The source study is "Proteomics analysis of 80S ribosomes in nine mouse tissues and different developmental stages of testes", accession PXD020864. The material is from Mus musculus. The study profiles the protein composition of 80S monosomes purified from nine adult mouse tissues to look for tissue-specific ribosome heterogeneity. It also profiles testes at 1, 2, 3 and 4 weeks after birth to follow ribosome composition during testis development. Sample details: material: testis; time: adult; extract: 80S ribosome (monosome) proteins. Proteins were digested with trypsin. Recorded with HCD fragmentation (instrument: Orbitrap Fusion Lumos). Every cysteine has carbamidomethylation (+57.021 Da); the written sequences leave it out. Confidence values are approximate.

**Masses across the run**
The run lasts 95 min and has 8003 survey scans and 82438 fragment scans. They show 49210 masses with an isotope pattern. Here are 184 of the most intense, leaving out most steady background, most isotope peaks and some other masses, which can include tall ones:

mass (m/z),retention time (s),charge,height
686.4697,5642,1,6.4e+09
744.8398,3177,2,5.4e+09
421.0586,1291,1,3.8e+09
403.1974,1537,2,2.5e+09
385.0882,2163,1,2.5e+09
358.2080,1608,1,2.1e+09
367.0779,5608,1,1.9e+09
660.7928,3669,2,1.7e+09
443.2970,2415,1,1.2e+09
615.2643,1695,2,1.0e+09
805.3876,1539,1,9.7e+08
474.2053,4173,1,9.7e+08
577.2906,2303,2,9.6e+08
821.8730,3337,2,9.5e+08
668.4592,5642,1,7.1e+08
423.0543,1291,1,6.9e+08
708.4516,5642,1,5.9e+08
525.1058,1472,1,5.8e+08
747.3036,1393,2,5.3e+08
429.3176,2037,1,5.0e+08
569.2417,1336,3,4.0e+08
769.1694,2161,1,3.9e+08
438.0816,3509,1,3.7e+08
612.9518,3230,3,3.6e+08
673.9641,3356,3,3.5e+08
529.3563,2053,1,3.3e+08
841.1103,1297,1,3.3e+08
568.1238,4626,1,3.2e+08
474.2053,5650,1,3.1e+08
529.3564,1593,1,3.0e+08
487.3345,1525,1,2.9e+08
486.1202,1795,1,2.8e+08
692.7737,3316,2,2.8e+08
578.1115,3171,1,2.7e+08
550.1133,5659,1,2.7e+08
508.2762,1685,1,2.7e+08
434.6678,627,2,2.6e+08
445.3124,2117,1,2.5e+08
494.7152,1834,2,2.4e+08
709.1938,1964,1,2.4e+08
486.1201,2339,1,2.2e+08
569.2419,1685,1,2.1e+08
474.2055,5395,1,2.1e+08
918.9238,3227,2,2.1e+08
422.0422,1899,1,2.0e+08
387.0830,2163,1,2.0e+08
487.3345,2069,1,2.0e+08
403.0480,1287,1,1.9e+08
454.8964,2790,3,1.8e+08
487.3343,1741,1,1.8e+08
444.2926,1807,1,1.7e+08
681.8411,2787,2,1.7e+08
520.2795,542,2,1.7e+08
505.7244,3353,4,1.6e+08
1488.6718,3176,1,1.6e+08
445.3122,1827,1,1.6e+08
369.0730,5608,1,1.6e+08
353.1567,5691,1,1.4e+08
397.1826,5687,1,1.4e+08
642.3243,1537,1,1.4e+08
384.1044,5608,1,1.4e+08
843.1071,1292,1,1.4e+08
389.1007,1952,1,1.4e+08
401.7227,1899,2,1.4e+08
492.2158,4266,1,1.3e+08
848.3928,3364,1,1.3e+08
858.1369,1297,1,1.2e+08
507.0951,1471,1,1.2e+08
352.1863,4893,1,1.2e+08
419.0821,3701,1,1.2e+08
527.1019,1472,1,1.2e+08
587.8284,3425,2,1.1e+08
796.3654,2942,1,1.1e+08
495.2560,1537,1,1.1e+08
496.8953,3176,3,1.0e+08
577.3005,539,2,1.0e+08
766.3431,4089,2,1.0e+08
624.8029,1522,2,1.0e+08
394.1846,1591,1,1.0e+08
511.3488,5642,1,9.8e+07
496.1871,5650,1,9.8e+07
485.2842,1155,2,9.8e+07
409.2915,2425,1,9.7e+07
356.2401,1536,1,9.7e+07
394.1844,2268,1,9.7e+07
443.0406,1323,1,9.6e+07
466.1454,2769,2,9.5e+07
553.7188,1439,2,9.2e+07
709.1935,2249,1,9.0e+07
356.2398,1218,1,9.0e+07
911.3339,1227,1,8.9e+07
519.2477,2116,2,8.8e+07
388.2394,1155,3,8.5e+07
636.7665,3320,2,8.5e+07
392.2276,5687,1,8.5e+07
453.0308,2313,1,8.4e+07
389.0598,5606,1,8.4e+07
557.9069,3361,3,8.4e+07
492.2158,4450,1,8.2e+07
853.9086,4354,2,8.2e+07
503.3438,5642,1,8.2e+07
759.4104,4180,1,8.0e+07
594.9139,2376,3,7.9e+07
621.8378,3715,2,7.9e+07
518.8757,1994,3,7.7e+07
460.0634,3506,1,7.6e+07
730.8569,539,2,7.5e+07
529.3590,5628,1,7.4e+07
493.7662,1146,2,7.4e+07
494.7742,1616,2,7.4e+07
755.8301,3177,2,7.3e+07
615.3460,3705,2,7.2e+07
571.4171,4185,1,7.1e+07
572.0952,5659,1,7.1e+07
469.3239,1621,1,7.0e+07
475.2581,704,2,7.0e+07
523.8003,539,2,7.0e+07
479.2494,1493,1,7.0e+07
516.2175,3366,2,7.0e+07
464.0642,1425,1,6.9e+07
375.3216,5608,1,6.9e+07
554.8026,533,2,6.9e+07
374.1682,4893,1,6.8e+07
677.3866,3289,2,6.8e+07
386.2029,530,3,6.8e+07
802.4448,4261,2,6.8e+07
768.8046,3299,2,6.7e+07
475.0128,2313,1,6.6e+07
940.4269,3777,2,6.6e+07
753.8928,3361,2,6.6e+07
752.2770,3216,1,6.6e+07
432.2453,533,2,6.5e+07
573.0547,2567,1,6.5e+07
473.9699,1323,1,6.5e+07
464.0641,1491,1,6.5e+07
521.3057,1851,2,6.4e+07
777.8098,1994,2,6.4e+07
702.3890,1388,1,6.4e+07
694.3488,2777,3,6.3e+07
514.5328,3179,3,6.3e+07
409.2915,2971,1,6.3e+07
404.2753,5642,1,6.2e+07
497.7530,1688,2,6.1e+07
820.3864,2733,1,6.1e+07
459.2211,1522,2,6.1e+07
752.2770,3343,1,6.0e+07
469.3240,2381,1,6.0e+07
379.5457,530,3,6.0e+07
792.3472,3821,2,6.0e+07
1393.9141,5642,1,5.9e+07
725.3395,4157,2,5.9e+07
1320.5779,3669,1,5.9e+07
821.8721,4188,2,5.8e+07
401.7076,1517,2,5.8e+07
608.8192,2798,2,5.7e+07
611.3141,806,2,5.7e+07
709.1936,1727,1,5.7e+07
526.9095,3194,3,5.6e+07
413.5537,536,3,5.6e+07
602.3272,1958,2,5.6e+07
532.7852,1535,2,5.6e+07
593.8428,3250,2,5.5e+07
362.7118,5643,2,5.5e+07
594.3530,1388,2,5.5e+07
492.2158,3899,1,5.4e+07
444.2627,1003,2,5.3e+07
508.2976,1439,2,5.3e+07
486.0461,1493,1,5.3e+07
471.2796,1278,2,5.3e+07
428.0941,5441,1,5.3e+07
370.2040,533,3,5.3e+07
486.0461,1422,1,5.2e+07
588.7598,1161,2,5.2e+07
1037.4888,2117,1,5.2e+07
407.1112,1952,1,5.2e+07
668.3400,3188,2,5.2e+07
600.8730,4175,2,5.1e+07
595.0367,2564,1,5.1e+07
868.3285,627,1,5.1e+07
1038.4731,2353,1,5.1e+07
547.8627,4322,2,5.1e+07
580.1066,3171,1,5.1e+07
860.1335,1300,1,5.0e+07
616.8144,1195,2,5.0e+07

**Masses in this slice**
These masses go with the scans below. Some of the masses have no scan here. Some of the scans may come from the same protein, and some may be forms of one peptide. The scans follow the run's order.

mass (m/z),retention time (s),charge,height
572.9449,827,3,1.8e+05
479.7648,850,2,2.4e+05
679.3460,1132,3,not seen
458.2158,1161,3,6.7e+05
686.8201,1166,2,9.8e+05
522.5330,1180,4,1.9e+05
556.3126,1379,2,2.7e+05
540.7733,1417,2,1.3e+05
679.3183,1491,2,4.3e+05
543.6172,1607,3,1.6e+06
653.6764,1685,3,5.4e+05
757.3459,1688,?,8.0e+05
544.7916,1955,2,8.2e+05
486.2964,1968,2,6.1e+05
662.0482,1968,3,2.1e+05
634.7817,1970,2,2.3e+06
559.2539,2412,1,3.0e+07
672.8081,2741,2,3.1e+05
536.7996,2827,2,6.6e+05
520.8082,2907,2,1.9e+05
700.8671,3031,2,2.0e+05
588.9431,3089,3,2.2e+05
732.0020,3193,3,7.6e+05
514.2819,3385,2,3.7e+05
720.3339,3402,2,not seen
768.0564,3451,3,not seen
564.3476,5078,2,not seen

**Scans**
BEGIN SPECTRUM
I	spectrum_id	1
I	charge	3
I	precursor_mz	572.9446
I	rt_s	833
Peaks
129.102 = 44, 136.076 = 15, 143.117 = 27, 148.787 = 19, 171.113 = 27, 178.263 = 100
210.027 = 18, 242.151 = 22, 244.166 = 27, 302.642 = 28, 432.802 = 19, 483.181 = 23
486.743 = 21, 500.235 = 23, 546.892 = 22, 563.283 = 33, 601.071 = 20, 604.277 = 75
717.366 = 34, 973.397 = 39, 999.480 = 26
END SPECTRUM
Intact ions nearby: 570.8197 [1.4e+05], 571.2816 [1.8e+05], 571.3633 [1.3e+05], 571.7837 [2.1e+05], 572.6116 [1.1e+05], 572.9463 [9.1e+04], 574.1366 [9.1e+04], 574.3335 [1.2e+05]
Peptide call: SQKTHGCSILPAECK picked at isotope +1 - weak, 60%
From: Beta-defensin 33 (Defb33, Q30KN3), if the peptide is right
Fragment assignments: 604.277 [y5], 129.102 [y1-H2O], 717.366 [y6], 302.642 [y5++], 999.480 [b9], 500.235 [b9++]

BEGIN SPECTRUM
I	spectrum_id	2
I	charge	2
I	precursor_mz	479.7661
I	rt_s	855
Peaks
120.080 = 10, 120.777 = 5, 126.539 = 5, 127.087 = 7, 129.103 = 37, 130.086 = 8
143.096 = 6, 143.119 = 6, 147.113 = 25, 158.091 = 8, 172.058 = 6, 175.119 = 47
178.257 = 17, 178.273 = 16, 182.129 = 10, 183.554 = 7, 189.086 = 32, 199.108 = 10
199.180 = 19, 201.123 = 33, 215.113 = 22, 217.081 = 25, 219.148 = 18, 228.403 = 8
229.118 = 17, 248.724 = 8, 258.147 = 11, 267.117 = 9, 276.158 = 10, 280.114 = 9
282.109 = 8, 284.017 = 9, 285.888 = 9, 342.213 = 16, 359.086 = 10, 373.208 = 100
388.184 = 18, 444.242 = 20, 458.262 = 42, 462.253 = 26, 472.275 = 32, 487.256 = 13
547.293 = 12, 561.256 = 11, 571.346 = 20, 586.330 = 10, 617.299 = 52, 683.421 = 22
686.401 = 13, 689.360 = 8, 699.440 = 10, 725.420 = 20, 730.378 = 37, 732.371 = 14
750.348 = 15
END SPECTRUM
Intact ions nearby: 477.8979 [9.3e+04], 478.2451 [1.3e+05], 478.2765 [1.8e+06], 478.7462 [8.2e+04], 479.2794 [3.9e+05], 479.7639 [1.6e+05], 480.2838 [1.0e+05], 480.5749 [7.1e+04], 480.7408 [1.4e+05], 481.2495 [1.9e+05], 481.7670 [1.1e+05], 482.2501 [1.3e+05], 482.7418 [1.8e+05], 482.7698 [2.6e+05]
Peptide call: (carb)-SEKVVPEK - weak, 55%; alternatively SEK(carb)VVPEK - very weak, 35%
Same sequence; the site is what is uncertain.
From: Large ribosomal subunit protein uL4 (Rpl4, Q9D8E6)
Fragment assignments for the leading candidate: 373.208 [y3], 129.103 [y1-H2O], 472.275 [y4], 147.113 [y1], 571.346 [y5], 388.184 [b3], 487.256 [b4], 258.147 [y2-H2O], 586.330 [b5], 276.158 [y2], 699.440 [y6], 130.086 [y1-NH3]

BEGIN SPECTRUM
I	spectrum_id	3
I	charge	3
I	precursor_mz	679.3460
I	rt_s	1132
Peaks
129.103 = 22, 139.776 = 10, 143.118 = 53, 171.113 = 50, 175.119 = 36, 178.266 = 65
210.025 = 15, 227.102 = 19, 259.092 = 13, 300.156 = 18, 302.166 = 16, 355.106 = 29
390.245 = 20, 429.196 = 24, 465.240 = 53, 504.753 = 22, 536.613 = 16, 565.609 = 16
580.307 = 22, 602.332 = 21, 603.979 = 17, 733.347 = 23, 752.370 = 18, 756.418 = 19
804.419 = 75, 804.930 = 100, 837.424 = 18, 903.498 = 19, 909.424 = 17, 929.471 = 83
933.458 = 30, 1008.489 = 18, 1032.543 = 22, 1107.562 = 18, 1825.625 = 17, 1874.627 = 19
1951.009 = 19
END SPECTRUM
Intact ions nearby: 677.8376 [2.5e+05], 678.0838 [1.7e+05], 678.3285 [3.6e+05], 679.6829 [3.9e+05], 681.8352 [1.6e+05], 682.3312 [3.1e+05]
Peptide call: AVEEPPQKEVPETPDSKR - strong, 90%
From: 17S U2 SnRNP complex component HTATSF1 (Htatsf1, Q8BGC0)
Fragment assignments: 929.471 [y8], 804.419 [y14++], 143.118 [a2], 465.240 [y8++], 171.113 [b2], 175.119 [y1], 933.458 [y16++], 429.196 [b4], 733.347 [b7-H2O], 580.307 [internal PPQKE], 504.753 [b9++], 602.332 [y5], 390.245 [y3], 227.102 [internal EP], 1008.489 [b9], 1107.562 [b10], 300.156 [b3], 259.092 [internal EE]

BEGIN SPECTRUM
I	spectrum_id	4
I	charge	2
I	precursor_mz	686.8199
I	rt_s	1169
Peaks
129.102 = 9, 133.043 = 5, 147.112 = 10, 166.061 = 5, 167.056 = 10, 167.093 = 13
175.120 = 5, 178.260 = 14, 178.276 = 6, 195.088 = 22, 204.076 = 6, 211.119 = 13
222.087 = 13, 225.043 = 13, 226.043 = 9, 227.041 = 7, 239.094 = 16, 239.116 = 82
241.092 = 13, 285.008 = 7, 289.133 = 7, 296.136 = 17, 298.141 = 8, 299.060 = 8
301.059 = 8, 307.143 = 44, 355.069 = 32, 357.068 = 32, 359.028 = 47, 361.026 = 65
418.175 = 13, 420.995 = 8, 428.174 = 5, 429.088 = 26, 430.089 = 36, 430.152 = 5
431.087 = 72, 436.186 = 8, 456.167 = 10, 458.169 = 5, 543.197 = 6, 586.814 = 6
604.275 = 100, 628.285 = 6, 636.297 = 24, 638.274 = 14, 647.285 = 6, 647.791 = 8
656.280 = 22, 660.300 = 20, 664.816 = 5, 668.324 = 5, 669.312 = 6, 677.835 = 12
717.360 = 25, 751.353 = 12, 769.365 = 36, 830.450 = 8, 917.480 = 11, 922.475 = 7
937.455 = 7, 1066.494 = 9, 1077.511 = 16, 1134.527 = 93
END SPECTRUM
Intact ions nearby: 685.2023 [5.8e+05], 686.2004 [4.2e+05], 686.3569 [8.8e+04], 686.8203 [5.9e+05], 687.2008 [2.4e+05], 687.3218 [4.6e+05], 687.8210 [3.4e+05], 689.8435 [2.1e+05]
Peptide call: THGCSILPAECK - very strong, 99%
From: Beta-defensin 33 (Defb33, Q30KN3)
Fragment assignments: 604.275 [y5], 1134.527 [y10], 239.116 [b2], 307.143 [y2], 769.365 [b7], 717.360 [y6], 636.297 [y11++], 195.088 [internal HG], 656.280 [b6], 296.136 [b3], 1077.511 [y9], 638.274 [b6-H2O], 418.175 [y3-H2O], 167.093 [internal HG-CO], 211.119 [a2], 751.353 [b7-H2O], 917.480 [y8], 147.112 [y1], 456.167 [b4], 129.102 [y1-H2O], 1066.494 [b10], 436.186 [y3], 298.141 [internal PAE], 830.450 [y7], 289.133 [y2-H2O], 937.455 [b9], 628.285 [a6], 543.197 [b5], 133.043 [immonium C(cam)], 458.169 [internal PAEC], 428.174 [a4]

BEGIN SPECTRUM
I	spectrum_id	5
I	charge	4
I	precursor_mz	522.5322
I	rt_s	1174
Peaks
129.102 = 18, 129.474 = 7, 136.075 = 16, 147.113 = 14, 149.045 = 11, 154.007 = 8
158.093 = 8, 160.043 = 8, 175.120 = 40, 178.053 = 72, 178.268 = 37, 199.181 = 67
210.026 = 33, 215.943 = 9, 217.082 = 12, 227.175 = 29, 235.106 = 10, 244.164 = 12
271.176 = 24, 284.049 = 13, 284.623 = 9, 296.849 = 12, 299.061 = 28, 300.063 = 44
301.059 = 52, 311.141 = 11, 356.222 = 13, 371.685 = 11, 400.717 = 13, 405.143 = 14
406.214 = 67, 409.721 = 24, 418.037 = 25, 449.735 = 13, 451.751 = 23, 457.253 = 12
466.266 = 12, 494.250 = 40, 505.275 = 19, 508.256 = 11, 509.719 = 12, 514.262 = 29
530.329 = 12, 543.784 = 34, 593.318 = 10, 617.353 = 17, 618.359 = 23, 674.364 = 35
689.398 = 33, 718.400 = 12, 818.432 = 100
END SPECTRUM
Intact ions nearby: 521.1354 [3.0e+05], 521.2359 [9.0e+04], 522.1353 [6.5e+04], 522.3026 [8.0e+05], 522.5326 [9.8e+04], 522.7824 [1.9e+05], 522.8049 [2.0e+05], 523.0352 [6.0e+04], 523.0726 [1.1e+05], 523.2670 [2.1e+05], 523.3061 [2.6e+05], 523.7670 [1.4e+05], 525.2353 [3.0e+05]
Peptide call: KTHYLTQDVVPSTSASKPK - strong, 90%
From: Hypothetical LOC69357 (1700003E24Rik, Q8C1R9)
Fragment assignments: 494.250 [b8++], 543.784 [b9++], 451.751 [y9++], 129.102 [y1-H2O], 617.353 [y6], 136.075 [immonium Y], 147.113 [y1], 718.400 [y7], 530.329 [y5], 244.164 [y2], 593.318 [b10++]

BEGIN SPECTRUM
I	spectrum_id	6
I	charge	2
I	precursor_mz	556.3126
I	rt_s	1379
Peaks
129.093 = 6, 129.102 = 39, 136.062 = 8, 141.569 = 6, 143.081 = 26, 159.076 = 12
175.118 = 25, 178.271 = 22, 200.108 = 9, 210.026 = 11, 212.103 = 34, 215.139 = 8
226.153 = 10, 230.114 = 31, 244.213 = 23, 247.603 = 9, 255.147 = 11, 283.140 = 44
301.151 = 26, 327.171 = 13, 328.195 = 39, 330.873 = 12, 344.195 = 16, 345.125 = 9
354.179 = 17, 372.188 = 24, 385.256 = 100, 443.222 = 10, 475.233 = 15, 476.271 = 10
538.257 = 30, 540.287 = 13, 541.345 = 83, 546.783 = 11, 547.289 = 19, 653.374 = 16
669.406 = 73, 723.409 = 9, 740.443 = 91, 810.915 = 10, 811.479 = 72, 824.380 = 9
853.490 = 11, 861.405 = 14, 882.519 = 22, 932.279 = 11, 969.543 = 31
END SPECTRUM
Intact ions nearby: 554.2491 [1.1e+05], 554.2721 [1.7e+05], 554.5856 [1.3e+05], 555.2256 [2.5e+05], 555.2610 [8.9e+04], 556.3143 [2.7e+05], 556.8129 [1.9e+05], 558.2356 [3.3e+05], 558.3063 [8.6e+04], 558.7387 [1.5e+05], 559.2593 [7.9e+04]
Peptide call: AASAAAQGVPLR - very strong, 99%
From: Postacrosomal sheath WW domain-binding protein (Wbp2nl, Q9D529)
Fragment assignments: 385.256 [y3], 740.443 [y7], 541.345 [y5], 669.406 [y6], 811.479 [y8], 283.140 [b4-H2O], 212.103 [b3-H2O], 230.114 [b3], 969.543 [y10], 143.081 [b2], 301.151 [b4], 175.118 [y1], 372.188 [b5], 882.519 [y9], 354.179 [b5-H2O], 344.195 [a5], 159.076 [internal AS], 443.222 [b6], 476.271 [y10-H2O++], 723.409 [y7-NH3]

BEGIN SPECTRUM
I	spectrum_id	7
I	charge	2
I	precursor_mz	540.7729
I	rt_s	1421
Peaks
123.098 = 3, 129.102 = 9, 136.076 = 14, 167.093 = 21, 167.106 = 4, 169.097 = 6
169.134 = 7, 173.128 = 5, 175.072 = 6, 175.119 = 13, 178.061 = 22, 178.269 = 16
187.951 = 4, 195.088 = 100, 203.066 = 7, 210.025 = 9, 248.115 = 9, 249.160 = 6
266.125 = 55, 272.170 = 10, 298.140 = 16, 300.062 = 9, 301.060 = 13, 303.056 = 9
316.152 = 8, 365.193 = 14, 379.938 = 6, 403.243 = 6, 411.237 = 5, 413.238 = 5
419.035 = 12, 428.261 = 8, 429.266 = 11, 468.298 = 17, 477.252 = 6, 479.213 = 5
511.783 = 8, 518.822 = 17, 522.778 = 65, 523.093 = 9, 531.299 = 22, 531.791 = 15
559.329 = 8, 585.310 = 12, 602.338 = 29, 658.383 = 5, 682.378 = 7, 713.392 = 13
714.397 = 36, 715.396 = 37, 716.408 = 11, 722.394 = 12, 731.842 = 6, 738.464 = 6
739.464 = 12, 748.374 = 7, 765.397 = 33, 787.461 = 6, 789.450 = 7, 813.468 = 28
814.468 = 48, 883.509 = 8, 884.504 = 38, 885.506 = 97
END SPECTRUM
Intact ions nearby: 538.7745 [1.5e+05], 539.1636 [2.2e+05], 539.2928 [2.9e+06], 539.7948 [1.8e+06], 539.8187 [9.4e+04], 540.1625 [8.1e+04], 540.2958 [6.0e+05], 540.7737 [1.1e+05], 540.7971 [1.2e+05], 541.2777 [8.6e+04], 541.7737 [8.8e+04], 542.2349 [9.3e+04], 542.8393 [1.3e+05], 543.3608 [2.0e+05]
Peptide call: DSLYAQGK(carb)R - strong, 90%
From: Large ribosomal subunit protein eL42 (Rpl36a, P83882)
Fragment assignments: 765.397 [y6], 602.338 [y5], 531.299 [y4], 298.140 [b3-H2O], 136.076 [immonium Y], 175.119 [y1], 585.310 [y5-NH3], 316.152 [b3], 748.374 [y6-NH3], 203.066 [b2], 403.243 [y3], 175.072 [a2], 479.213 [b4]

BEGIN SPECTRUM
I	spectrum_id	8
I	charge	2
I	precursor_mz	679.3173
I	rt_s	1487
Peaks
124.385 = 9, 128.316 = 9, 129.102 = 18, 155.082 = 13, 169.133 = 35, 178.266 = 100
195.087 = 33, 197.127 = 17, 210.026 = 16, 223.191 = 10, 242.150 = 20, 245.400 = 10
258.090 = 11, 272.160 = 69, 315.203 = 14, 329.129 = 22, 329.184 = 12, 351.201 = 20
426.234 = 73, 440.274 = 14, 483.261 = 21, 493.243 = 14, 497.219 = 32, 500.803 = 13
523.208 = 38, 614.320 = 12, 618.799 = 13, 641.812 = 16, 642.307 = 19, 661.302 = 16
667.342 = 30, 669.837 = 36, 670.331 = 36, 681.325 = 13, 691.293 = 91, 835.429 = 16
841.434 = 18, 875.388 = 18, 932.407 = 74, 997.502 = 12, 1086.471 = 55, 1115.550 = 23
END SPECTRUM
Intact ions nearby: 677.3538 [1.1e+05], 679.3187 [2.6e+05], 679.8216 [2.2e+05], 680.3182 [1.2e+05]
Peptide call: GHPCAPAPSGPGPVG - very strong, 99%
From: Uncharacterized protein (AI507597, Q3V2J3)
Fragment assignments: 691.293 [b7], 932.407 [b10], 426.234 [y5], 272.160 [y3], 1086.471 [b12], 523.208 [b5], 169.133 [internal PV-CO], 195.087 [b2], 497.219 [internal PCAPA], 667.342 [y8], 329.129 [internal PCA], 483.261 [y6], 351.201 [internal PGPV], 875.388 [b9], 197.127 [internal PV], 835.429 [y10], 641.812 [b14++], 493.243 [internal PSGPGP], 155.082 [internal GP], 329.184 [y4], 258.090 [internal PC]

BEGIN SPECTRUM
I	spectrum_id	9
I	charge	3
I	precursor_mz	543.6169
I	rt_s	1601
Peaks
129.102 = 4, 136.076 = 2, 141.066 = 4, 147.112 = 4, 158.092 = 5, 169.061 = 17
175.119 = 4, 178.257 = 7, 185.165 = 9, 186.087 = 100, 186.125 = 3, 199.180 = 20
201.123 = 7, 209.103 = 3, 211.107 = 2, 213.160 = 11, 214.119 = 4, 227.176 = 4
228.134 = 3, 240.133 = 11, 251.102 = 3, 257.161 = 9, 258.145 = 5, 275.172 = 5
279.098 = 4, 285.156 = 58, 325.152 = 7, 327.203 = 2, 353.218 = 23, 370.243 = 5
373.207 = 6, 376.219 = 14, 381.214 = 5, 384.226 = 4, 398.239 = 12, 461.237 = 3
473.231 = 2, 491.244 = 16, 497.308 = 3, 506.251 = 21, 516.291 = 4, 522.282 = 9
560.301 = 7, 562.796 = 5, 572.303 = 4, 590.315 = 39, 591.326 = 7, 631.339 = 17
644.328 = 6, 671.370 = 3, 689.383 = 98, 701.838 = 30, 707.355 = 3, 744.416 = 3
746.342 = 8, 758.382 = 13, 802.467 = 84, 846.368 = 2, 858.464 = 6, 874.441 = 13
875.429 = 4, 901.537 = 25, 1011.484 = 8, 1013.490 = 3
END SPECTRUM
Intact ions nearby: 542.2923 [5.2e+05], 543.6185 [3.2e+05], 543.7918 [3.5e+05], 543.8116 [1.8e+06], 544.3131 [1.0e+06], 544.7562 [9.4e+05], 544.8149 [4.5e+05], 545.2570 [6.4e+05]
Peptide call: LIDYIHKDDNVQR - very strong, 99%
From: Piwi-like protein 1 (Piwil1, Q9JMB7)
Fragment assignments: 701.838 [y11++], 506.251 [y8++], 199.180 [a2], 758.382 [y12++], 874.441 [y7], 1011.484 [y8], 746.342 [y6], 644.328 [y10++], 158.092 [y1-NH3], 562.796 [y9++], 175.119 [y1], 227.176 [b2], 516.291 [y4], 136.076 [immonium Y]
Probable second peptide in the scan: ANVIVVDTQK/2 at m/z 543.81, with 147.112 [y1], 186.087 [b2], 275.172 [y2], 285.156 [b3], 376.219 [y3], 398.239 [b4], 491.244 [y4], 497.308 [b5], 590.315 [y5], 689.383 [y6], 802.467 [y7], 901.537 [y8]

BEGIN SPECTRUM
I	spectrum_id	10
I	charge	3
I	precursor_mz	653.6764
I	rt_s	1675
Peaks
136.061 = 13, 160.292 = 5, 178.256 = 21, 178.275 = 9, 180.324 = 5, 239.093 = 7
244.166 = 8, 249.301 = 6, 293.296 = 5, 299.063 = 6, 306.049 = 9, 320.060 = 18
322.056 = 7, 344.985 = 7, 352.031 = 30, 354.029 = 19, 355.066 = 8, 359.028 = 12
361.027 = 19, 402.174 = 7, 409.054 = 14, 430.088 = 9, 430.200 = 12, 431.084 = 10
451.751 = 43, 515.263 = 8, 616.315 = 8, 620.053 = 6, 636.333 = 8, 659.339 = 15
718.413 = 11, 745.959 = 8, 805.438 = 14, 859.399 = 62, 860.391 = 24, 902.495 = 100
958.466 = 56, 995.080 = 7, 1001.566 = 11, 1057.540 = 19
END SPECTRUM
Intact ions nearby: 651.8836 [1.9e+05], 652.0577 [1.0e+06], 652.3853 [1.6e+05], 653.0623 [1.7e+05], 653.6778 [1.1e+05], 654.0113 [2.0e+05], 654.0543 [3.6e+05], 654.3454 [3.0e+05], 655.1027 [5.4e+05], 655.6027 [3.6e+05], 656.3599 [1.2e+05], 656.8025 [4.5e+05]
Compared with scan 5, the neutral mass is about 128.09 Da lighter. Recurring here: that scan's y2, y7 and y9++. Shifted by that mass, divided by the ion's charge: that scan's b8++ to 430.200 (b7++ here).
Peptide call: THYLTQDVVPSTSASKPK - very strong, 99%
From: Hypothetical LOC69357 (1700003E24Rik, Q8C1R9)
Fragment assignments: 902.495 [y9], 859.399 [b7], 958.466 [b8], 451.751 [y9++], 1057.540 [b9], 805.438 [y8], 430.200 [b7++], 718.413 [y7], 1001.566 [y10], 616.315 [b5], 515.263 [b4], 244.166 [y2], 402.174 [b3]

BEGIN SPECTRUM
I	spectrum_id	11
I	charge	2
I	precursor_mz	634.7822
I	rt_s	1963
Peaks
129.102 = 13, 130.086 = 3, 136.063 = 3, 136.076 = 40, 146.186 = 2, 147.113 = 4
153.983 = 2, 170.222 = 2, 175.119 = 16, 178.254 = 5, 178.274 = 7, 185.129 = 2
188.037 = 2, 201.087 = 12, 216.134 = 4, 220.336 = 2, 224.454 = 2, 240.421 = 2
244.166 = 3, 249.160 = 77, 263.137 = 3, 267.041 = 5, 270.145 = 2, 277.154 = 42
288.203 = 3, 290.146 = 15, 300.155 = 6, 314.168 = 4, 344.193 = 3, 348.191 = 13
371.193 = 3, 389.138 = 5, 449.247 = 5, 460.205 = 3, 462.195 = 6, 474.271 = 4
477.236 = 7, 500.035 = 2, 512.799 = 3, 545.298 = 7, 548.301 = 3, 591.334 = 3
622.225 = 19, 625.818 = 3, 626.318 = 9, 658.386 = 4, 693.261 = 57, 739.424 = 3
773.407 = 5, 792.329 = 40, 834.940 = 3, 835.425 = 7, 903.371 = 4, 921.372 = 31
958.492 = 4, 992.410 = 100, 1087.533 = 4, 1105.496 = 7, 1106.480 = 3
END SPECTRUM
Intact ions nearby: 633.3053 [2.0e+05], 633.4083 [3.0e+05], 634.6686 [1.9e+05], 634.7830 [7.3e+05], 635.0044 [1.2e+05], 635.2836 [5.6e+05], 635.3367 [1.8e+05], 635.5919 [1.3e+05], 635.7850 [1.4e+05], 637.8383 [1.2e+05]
Peptide call: YLAEVACGDDR - very strong, 99%
From: 14-3-3 protein theta (Ywhaq, P68254)
Fragment assignments: 992.410 [y9], 249.160 [a2], 693.261 [y6], 277.154 [b2], 792.329 [y7], 136.076 [immonium Y], 921.372 [y8], 622.225 [y5], 175.119 [y1], 290.146 [y2], 348.191 [b3], 201.087 [internal AE], 1105.496 [y10], 477.236 [b4], 300.155 [internal AEV], 462.195 [y4], 314.168 [internal LAE], 903.371 [y8-H2O], 371.193 [internal AEVA], 185.129 [internal LA]

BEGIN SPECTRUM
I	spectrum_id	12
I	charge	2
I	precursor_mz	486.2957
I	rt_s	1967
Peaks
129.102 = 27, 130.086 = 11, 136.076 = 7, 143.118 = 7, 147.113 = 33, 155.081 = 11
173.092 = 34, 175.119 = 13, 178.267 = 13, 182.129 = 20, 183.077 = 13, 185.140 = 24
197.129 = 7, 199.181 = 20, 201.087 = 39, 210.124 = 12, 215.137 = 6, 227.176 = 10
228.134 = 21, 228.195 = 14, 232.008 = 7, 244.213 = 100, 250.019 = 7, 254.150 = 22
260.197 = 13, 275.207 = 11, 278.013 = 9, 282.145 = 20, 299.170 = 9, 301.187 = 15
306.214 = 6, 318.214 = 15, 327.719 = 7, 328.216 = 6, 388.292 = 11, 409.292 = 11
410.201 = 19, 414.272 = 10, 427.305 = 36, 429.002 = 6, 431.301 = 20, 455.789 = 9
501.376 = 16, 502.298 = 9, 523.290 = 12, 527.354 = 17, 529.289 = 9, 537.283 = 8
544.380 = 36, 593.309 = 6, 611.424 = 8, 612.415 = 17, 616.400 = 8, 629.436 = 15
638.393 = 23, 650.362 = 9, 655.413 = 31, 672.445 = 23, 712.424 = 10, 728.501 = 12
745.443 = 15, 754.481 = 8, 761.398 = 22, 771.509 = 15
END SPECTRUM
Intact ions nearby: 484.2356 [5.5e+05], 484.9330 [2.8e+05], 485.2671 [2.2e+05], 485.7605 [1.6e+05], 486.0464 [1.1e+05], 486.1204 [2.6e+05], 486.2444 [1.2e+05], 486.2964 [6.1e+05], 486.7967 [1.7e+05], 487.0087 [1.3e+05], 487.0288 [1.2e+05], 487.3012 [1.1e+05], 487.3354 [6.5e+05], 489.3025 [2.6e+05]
Peptide call: EAVQLLK(carb)K - strong, 90%
From: Large ribosomal subunit protein uL4 (Rpl4, Q9D8E6)
Fragment assignments: 201.087 [b2], 544.380 [y4], 173.092 [a2], 147.113 [y1], 655.413 [y5-NH3], 129.102 [y1-H2O], 672.445 [y5], 282.145 [b3-H2O], 431.301 [y3], 410.201 [b4-H2O], 527.354 [y4-NH3], 318.214 [y2], 301.187 [y2-NH3], 771.509 [y6], 183.077 [b2-H2O], 523.290 [b5-H2O], 130.086 [y1-NH3], 414.272 [y3-NH3], 299.170 [internal AVQ], 754.481 [y6-NH3]

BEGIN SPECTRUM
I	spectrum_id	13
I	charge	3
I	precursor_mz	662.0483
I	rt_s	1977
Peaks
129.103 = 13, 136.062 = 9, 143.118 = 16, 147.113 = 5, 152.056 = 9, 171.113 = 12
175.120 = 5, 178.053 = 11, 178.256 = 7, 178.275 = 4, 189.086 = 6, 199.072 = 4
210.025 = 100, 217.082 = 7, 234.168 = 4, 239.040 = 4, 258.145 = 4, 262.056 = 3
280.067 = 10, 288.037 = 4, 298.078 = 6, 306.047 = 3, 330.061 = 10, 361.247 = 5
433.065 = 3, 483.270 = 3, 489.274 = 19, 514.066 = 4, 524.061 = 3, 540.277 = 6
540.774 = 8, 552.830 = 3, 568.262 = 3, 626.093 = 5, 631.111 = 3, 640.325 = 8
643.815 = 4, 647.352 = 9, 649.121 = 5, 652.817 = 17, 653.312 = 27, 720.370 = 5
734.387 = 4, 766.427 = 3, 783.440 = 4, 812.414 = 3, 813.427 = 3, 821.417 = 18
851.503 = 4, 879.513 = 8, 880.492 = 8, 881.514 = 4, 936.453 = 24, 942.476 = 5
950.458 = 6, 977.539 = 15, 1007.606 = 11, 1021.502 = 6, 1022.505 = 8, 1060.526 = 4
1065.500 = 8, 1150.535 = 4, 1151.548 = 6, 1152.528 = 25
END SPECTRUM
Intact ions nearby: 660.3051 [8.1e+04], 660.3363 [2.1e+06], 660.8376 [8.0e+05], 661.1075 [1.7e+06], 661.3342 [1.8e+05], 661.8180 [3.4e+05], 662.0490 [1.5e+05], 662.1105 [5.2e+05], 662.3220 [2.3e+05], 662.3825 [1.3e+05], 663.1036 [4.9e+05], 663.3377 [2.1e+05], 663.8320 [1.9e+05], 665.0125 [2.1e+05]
Peptide call: RTPQPVSIKPPPPEVVSR - strong, 90%
From: Protein CASC3 (Casc3, Q8K3W3)
Fragment assignments: 489.274 [y9++], 977.539 [y9], 1007.606 [b9], 879.513 [b8], 880.492 [y8], 175.120 [y1], 783.440 [y7], 552.830 [b10++], 766.427 [b7], 483.270 [b4]

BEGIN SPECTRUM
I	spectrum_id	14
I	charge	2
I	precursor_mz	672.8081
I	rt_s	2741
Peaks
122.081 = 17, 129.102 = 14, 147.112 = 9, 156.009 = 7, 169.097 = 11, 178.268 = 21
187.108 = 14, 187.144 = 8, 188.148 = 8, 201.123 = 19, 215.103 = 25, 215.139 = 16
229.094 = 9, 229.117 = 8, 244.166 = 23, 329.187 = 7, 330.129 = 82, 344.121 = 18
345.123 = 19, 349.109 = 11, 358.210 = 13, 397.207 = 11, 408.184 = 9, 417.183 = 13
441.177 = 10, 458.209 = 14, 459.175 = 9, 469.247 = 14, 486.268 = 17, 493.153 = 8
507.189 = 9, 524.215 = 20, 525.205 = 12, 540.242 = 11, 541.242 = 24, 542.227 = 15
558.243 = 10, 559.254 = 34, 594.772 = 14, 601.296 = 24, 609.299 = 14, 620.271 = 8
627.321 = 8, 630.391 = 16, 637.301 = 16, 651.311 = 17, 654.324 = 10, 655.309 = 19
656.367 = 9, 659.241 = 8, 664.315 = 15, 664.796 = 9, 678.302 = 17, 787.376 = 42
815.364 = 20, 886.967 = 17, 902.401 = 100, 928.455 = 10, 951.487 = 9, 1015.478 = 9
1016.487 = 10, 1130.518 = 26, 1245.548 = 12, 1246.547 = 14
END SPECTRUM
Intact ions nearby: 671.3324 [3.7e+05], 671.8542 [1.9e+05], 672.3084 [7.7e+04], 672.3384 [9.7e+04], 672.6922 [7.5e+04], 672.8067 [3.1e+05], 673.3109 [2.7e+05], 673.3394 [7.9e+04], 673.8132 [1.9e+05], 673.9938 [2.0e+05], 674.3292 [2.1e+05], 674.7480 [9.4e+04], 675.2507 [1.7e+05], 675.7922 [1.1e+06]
Peptide call: VDDIDWDQNPK - very strong, 99%
From: Piwi-like protein 1 (Piwil1, Q9JMB7)
Fragment assignments: 902.401 [y7], 330.129 [b3], 787.376 [y6], 1130.518 [y9], 215.103 [b2], 601.296 [y5], 244.166 [y2], 486.268 [y4], 1246.547 [y10 13C], 129.102 [y1-H2O], 187.108 [a2], 469.247 [y4-NH3], 358.210 [y3], 1245.548 [y10], 558.243 [b5], 1016.487 [y8 13C], 1015.478 [y8], 147.112 [y1], 459.175 [internal DDID]

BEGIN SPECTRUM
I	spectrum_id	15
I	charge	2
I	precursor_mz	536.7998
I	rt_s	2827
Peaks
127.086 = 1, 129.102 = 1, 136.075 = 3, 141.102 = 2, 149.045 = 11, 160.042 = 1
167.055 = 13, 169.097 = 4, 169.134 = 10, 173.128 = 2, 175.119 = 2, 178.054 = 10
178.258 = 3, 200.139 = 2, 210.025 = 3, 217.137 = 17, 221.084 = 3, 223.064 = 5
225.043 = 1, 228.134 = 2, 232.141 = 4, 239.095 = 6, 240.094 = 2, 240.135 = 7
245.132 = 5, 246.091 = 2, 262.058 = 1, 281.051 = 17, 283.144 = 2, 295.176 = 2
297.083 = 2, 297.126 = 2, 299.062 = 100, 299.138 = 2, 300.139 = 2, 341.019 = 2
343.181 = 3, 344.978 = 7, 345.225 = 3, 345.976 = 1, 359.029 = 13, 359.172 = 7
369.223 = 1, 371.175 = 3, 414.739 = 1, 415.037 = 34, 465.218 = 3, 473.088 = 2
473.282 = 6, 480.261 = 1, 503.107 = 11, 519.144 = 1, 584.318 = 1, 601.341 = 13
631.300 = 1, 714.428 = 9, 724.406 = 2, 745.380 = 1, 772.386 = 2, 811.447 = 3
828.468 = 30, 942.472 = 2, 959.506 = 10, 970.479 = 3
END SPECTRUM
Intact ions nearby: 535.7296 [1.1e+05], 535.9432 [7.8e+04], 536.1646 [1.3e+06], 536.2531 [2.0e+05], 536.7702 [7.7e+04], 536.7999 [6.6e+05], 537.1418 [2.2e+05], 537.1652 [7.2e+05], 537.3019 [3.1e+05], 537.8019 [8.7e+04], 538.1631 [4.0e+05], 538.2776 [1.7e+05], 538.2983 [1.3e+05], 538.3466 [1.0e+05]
Peptide call: IMNLQQIGR - very strong, 99%
From: Piwi-like protein 1 (Piwil1, Q9JMB7)
Fragment assignments: 828.468 [y7], 217.137 [a2], 601.341 [y5], 959.506 [y8], 714.428 [y6], 359.172 [b3], 473.282 [y4], 245.132 [b2], 232.141 [y2], 811.447 [y7-NH3], 345.225 [y3], 175.119 [y1], 942.472 [y8-NH3], 584.318 [y5-NH3], 480.261 [y8++], 414.739 [y7++]

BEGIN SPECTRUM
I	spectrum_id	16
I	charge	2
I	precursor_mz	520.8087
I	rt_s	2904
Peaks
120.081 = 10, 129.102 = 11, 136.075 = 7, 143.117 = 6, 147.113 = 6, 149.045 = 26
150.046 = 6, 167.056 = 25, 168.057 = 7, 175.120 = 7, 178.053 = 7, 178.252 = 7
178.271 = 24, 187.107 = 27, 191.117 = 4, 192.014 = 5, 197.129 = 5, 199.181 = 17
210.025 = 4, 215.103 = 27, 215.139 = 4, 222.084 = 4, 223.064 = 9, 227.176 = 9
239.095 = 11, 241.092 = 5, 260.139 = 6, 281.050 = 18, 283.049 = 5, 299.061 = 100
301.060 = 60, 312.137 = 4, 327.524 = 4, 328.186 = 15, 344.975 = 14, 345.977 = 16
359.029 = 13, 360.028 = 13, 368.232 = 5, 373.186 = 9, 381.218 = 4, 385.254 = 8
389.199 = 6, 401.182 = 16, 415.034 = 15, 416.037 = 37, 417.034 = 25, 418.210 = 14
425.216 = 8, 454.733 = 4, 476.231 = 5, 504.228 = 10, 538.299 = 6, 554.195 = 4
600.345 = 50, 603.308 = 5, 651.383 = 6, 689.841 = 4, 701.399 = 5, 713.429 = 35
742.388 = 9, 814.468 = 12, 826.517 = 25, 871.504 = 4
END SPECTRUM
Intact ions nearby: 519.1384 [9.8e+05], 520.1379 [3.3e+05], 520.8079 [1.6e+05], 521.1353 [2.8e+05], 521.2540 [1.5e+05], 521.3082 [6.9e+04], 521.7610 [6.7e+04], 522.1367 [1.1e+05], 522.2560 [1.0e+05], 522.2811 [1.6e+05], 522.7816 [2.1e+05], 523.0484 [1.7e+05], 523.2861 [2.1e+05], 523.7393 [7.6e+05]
Peptide call: DVLISQPLR - very strong, 98%
From: Testis-expressed protein 22 (Tex22, Q9D9U4)
Fragment assignments: 600.345 [y5], 713.429 [y6], 215.103 [b2], 187.107 [a2], 826.517 [y7], 328.186 [b3], 385.254 [y3], 175.120 [y1], 368.232 [y3-NH3]

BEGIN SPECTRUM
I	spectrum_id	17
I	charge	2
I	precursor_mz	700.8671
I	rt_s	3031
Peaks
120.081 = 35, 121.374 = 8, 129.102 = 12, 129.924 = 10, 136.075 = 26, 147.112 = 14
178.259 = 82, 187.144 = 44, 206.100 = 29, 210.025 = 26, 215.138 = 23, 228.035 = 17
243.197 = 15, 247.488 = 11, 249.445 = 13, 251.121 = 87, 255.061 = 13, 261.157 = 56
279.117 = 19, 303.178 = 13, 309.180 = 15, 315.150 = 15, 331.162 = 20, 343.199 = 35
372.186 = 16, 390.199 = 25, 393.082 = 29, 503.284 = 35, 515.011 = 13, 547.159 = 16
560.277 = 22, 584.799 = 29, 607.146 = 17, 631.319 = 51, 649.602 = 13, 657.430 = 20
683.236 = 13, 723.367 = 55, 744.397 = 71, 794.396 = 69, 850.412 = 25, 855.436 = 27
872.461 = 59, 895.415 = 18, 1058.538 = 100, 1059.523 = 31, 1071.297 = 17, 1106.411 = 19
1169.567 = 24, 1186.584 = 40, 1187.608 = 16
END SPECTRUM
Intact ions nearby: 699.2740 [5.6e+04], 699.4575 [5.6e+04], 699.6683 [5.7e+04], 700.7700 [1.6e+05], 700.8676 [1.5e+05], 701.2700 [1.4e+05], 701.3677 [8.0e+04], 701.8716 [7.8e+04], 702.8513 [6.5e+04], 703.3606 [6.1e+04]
Peptide call: TLQWQLAQEQR - very strong, 99%
From: Testis-expressed protein 22 (Tex22, Q9D9U4)
Fragment assignments: 1058.538 [y8], 744.397 [y6], 872.461 [y7], 631.319 [y5], 187.144 [a2], 1186.584 [y9], 343.199 [b3], 584.799 [y9-H2O++], 855.436 [y7-NH3], 1169.567 [y9-NH3], 215.138 [b2], 560.277 [y4], 303.178 [y2]

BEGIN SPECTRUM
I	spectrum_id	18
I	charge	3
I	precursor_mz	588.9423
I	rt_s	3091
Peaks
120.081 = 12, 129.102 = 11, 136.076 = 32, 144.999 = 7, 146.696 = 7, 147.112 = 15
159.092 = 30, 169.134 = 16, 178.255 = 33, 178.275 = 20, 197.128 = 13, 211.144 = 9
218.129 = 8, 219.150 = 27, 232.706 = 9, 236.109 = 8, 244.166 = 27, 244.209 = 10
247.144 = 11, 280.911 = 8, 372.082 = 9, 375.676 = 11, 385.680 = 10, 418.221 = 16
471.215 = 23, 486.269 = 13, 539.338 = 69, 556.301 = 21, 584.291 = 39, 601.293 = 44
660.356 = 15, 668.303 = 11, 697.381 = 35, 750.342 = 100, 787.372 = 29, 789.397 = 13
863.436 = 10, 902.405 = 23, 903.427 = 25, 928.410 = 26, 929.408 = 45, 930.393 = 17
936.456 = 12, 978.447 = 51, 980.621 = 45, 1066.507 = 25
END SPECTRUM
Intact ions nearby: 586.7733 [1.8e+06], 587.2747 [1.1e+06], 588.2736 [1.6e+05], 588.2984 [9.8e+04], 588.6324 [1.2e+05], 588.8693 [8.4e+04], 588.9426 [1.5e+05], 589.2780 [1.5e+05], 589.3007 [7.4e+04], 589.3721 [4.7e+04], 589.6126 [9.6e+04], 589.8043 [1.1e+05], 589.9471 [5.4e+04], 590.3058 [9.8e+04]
Against scan 14, this peptide measures about 420.20 Da heavier. Shared peaks include that scan's y1, y2, y4, y5, y6 and y7. Moved by the same mass: scan 14's b3 to 750.342 (b6 here), b5 to 978.447 (b8 here).
Peptide call: TYRVDDIDWDQNPK - very strong, 99%
From: Piwi-like protein 1 (Piwil1, Q9JMB7)
Fragment assignments: 750.342 [b6], 978.447 [b8], 601.293 [y5], 136.076 [immonium Y], 159.092 [immonium W], 787.372 [y6], 244.166 [y2], 902.405 [y7], 147.112 [y1], 486.269 [y4], 129.102 [y1-H2O], 375.676 [b6++], 385.680 [y6-NH3++], 863.436 [b7]

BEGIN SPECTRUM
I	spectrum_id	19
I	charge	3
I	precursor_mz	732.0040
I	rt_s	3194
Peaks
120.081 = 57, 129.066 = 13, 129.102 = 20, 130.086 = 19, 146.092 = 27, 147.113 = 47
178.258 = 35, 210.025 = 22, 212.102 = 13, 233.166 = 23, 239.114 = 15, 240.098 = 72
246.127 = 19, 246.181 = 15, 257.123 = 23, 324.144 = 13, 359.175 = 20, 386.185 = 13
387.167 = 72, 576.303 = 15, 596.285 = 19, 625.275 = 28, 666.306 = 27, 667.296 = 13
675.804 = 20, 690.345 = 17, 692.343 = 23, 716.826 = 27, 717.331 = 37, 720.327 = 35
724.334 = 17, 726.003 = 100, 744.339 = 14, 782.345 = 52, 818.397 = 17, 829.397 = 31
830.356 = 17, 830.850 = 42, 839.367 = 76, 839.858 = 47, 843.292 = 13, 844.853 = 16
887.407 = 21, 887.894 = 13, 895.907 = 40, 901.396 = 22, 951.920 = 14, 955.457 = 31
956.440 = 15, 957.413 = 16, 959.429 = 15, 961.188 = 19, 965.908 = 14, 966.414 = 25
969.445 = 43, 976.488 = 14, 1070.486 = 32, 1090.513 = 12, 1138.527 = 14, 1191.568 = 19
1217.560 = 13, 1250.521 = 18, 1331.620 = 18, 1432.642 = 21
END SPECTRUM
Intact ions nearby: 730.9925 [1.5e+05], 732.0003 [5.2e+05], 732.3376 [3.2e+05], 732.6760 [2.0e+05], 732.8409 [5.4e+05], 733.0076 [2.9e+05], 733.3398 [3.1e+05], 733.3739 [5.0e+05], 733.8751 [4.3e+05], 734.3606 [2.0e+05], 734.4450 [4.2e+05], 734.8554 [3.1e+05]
Peptide call: QQFLNMTNFDHQNSENVK - very strong, 99%
From: Afadin- and alpha-actinin-binding protein (Ssx2ip, Q8VC66)
Fragment assignments: 726.003 [precursor-H2O+++], 839.367 [y14++], 240.098 [b2-NH3], 387.167 [b3-NH3], 120.081 [immonium F], 782.345 [y13++], 147.113 [y1], 969.445 [y16++], 830.850 [y14-NH3++], 895.907 [y15++], 717.331 [y12++ 13C], 1070.486 [y9], 955.457 [y8], 716.826 [y12++], 666.306 [y11++], 966.414 [b16-NH3++], 257.123 [b2], 1432.642 [y12], 887.407 [y15-NH3++], 359.175 [internal LNM], 129.102 [y1-H2O], 130.086 [y1-NH3], 830.356 [y14-H2O++], 690.345 [y6], 818.397 [y7], 844.853 [b14-NH3++], 576.303 [y5], 959.429 [b8-H2O], 239.114 [b2-H2O], 246.181 [y2], 744.339 [b6-H2O], 965.908 [b16-H2O++], 1217.560 [y10], 386.185 [b3-H2O]

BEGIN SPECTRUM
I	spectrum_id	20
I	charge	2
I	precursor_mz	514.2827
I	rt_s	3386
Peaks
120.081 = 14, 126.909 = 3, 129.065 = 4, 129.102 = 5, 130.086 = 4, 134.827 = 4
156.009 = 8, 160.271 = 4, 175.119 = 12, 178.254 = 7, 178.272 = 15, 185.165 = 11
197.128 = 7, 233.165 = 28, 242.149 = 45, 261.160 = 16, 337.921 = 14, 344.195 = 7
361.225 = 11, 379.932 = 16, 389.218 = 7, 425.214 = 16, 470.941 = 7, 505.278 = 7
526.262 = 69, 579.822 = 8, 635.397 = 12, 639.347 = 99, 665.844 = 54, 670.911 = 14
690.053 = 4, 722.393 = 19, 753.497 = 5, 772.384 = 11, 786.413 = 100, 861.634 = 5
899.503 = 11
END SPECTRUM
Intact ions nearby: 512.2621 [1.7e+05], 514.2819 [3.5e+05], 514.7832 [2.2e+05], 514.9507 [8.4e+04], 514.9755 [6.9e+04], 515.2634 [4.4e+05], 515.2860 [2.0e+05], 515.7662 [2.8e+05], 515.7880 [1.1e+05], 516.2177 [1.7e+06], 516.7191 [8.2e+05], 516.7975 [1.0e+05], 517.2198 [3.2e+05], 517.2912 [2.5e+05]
Peptide call: GALFLTSYR - very strong, 99%
From: Postacrosomal sheath WW domain-binding protein (Wbp2nl, Q9D529)
Fragment assignments: 786.413 [y6], 639.347 [y5], 526.262 [y4], 242.149 [b3], 233.165 [internal LF-CO], 425.214 [y3], 261.160 [internal LF], 120.081 [immonium F], 175.119 [y1], 899.503 [y7], 361.225 [a4], 389.218 [b4], 505.278 [precursor-H2O++], 129.065 [b2]

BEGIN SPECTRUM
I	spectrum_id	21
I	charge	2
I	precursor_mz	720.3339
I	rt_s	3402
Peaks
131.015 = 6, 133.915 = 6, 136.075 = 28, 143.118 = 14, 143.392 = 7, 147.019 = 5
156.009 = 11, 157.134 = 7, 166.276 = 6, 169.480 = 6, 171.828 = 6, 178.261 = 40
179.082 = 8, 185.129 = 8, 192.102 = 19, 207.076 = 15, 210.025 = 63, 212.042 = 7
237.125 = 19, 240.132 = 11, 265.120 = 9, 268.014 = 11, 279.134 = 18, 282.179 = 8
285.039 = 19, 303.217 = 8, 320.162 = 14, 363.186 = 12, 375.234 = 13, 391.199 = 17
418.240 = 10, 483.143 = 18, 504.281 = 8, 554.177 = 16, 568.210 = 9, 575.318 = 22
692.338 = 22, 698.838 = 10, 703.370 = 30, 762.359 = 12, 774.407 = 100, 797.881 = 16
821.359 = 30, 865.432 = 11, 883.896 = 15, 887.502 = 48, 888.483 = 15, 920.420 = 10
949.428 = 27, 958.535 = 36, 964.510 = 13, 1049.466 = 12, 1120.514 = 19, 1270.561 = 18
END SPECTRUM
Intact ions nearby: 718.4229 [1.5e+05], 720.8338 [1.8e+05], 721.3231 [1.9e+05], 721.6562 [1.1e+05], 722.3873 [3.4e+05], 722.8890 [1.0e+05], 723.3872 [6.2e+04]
Peptide call: (carb)-YLAEVACGDDRK - strong, 85%
From: 14-3-3 protein theta (Ywhaq, P68254)
Fragment assignments: 821.359 [y7], 136.075 [immonium Y], 1120.514 [y10], 391.199 [b3], 207.076 [b1], 320.162 [b2], 1049.466 [y9], 920.420 [y8], 418.240 [y3], 179.082 [a1], 303.217 [y2]

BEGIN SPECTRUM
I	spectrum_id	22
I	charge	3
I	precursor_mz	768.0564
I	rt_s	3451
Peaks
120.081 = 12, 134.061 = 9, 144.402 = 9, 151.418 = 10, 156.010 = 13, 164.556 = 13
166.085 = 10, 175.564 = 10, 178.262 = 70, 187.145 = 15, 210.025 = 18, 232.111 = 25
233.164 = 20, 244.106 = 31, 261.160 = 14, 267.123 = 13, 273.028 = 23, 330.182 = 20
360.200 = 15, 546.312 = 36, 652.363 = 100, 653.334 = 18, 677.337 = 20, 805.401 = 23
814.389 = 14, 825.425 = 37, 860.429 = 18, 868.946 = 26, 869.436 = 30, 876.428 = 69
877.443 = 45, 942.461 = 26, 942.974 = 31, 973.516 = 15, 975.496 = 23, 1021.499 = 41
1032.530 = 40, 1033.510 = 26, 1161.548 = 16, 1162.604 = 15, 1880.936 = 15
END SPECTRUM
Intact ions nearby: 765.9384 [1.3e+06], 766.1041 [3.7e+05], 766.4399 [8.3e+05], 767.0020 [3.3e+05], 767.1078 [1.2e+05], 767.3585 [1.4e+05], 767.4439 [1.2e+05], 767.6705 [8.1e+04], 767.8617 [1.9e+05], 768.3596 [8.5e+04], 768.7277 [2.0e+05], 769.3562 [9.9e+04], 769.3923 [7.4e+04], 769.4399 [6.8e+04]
Peptide call: LFSAFSGSSDPDNLIVHSRPR - strong, 90%
From: Afadin- and alpha-actinin-binding protein (Ssx2ip, Q8VC66)
Fragment assignments: 652.363 [y5], 1021.499 [y19++], 825.425 [y15++], 868.946 [y16++], 942.461 [y17++], 233.164 [a2], 330.182 [b3-H2O], 653.334 [b6], 860.429 [y16-NH3++], 261.160 [b2], 120.081 [immonium F]
Probable second peptide in the scan: GWEEGVAQMSVGQR/2 at m/z 767.36, with 244.106 [b2], 360.200 [y3], 677.337 [y6], 805.401 [y7], 1032.530 [y10]

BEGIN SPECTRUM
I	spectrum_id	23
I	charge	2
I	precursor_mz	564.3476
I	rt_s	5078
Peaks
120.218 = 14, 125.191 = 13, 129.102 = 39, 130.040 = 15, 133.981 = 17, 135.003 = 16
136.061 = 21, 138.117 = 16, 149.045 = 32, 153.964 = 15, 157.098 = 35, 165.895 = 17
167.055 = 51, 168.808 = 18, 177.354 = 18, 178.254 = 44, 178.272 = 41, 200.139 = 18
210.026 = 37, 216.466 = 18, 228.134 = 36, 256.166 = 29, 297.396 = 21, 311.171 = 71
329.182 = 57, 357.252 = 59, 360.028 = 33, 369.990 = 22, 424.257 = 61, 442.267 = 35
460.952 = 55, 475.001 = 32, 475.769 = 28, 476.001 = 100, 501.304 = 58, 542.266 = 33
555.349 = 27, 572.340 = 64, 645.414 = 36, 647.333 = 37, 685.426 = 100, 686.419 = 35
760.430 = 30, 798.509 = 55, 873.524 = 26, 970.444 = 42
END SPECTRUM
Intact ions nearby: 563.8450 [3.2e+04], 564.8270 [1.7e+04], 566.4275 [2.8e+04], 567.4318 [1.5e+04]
Peptide call: not identified

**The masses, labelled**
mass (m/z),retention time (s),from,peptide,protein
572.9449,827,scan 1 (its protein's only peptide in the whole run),SQKTHGCSILPAECK picked at isotope +1 (uncertain),"Defb33, if the peptide is right (rests on one peptide)"
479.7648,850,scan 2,(carb)-SEKVVPEK (site uncertain),Rpl4
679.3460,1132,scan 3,AVEEPPQKEVPETPDSKR,Htatsf1
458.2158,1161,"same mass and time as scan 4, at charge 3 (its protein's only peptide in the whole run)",THGCSILPAECK,Defb33 (rests on one peptide)
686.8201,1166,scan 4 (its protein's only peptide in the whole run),THGCSILPAECK,Defb33 (rests on one peptide)
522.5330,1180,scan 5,KTHYLTQDVVPSTSASKPK,Hypothetical LOC69357 (Q8C1R9)
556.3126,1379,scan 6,AASAAAQGVPLR,Wbp2nl
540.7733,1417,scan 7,DSLYAQGK(carb)R,Rpl36a
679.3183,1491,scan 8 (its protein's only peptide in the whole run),GHPCAPAPSGPGPVG,Uncharacterized protein (Q3V2J3) (rests on one peptide)
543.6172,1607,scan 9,LIDYIHKDDNVQR,Piwil1
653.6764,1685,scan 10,THYLTQDVVPSTSASKPK,Hypothetical LOC69357 (Q8C1R9)
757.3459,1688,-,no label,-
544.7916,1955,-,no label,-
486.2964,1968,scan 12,EAVQLLK(carb)K,Rpl4
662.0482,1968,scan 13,RTPQPVSIKPPPPEVVSR,Casc3
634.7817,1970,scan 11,YLAEVACGDDR,Ywhaq
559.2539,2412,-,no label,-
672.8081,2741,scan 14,VDDIDWDQNPK,Piwil1
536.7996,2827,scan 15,IMNLQQIGR,Piwil1
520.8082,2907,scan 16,DVLISQPLR,Tex22
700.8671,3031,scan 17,TLQWQLAQEQR,Tex22
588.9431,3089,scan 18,TYRVDDIDWDQNPK,Piwil1
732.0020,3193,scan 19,QQFLNMTNFDHQNSENVK,Ssx2ip
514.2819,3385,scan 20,GALFLTSYR,Wbp2nl
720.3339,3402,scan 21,(carb)-YLAEVACGDDRK,Ywhaq
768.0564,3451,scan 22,LFSAFSGSSDPDNLIVHSRPR,Ssx2ip
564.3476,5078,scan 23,no label,-

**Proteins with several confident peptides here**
- Scans 2 and 12: 2 peptides of Large ribosomal subunit protein uL4 (Rpl4, Q9D8E6). These scans cover residues 166-173 and 365-372 of its 419 residues.
- Scans 5 and 10: 2 peptides of Hypothetical LOC69357 (1700003E24Rik, Q8C1R9). These scans cover residues 7-25 of its 78 residues.
- Scans 6 and 20: 2 peptides of Postacrosomal sheath WW domain-binding protein (Wbp2nl, Q9D529). These scans cover residues 49-57 and 132-143 of its 359 residues.
- Scans 9, 14, 15 and 18: 4 peptides of Piwi-like protein 1 (Piwil1, Q9JMB7). These scans cover residues 223-231, 317-330 and 425-437 of its 862 residues.
- Scans 11 and 21: 2 peptides of 14-3-3 protein theta (Ywhaq, P68254). These scans cover residues 128-139 of its 245 residues.
- Scans 16 and 17: 2 peptides of Testis-expressed protein 22 (Tex22, Q9D9U4). These scans cover residues 12-22 and 147-155 of its 189 residues.
- Scans 19 and 22: 2 peptides of Afadin- and alpha-actinin-binding protein (Ssx2ip, Q8VC66). These scans cover residues 478-516 of its 615 residues.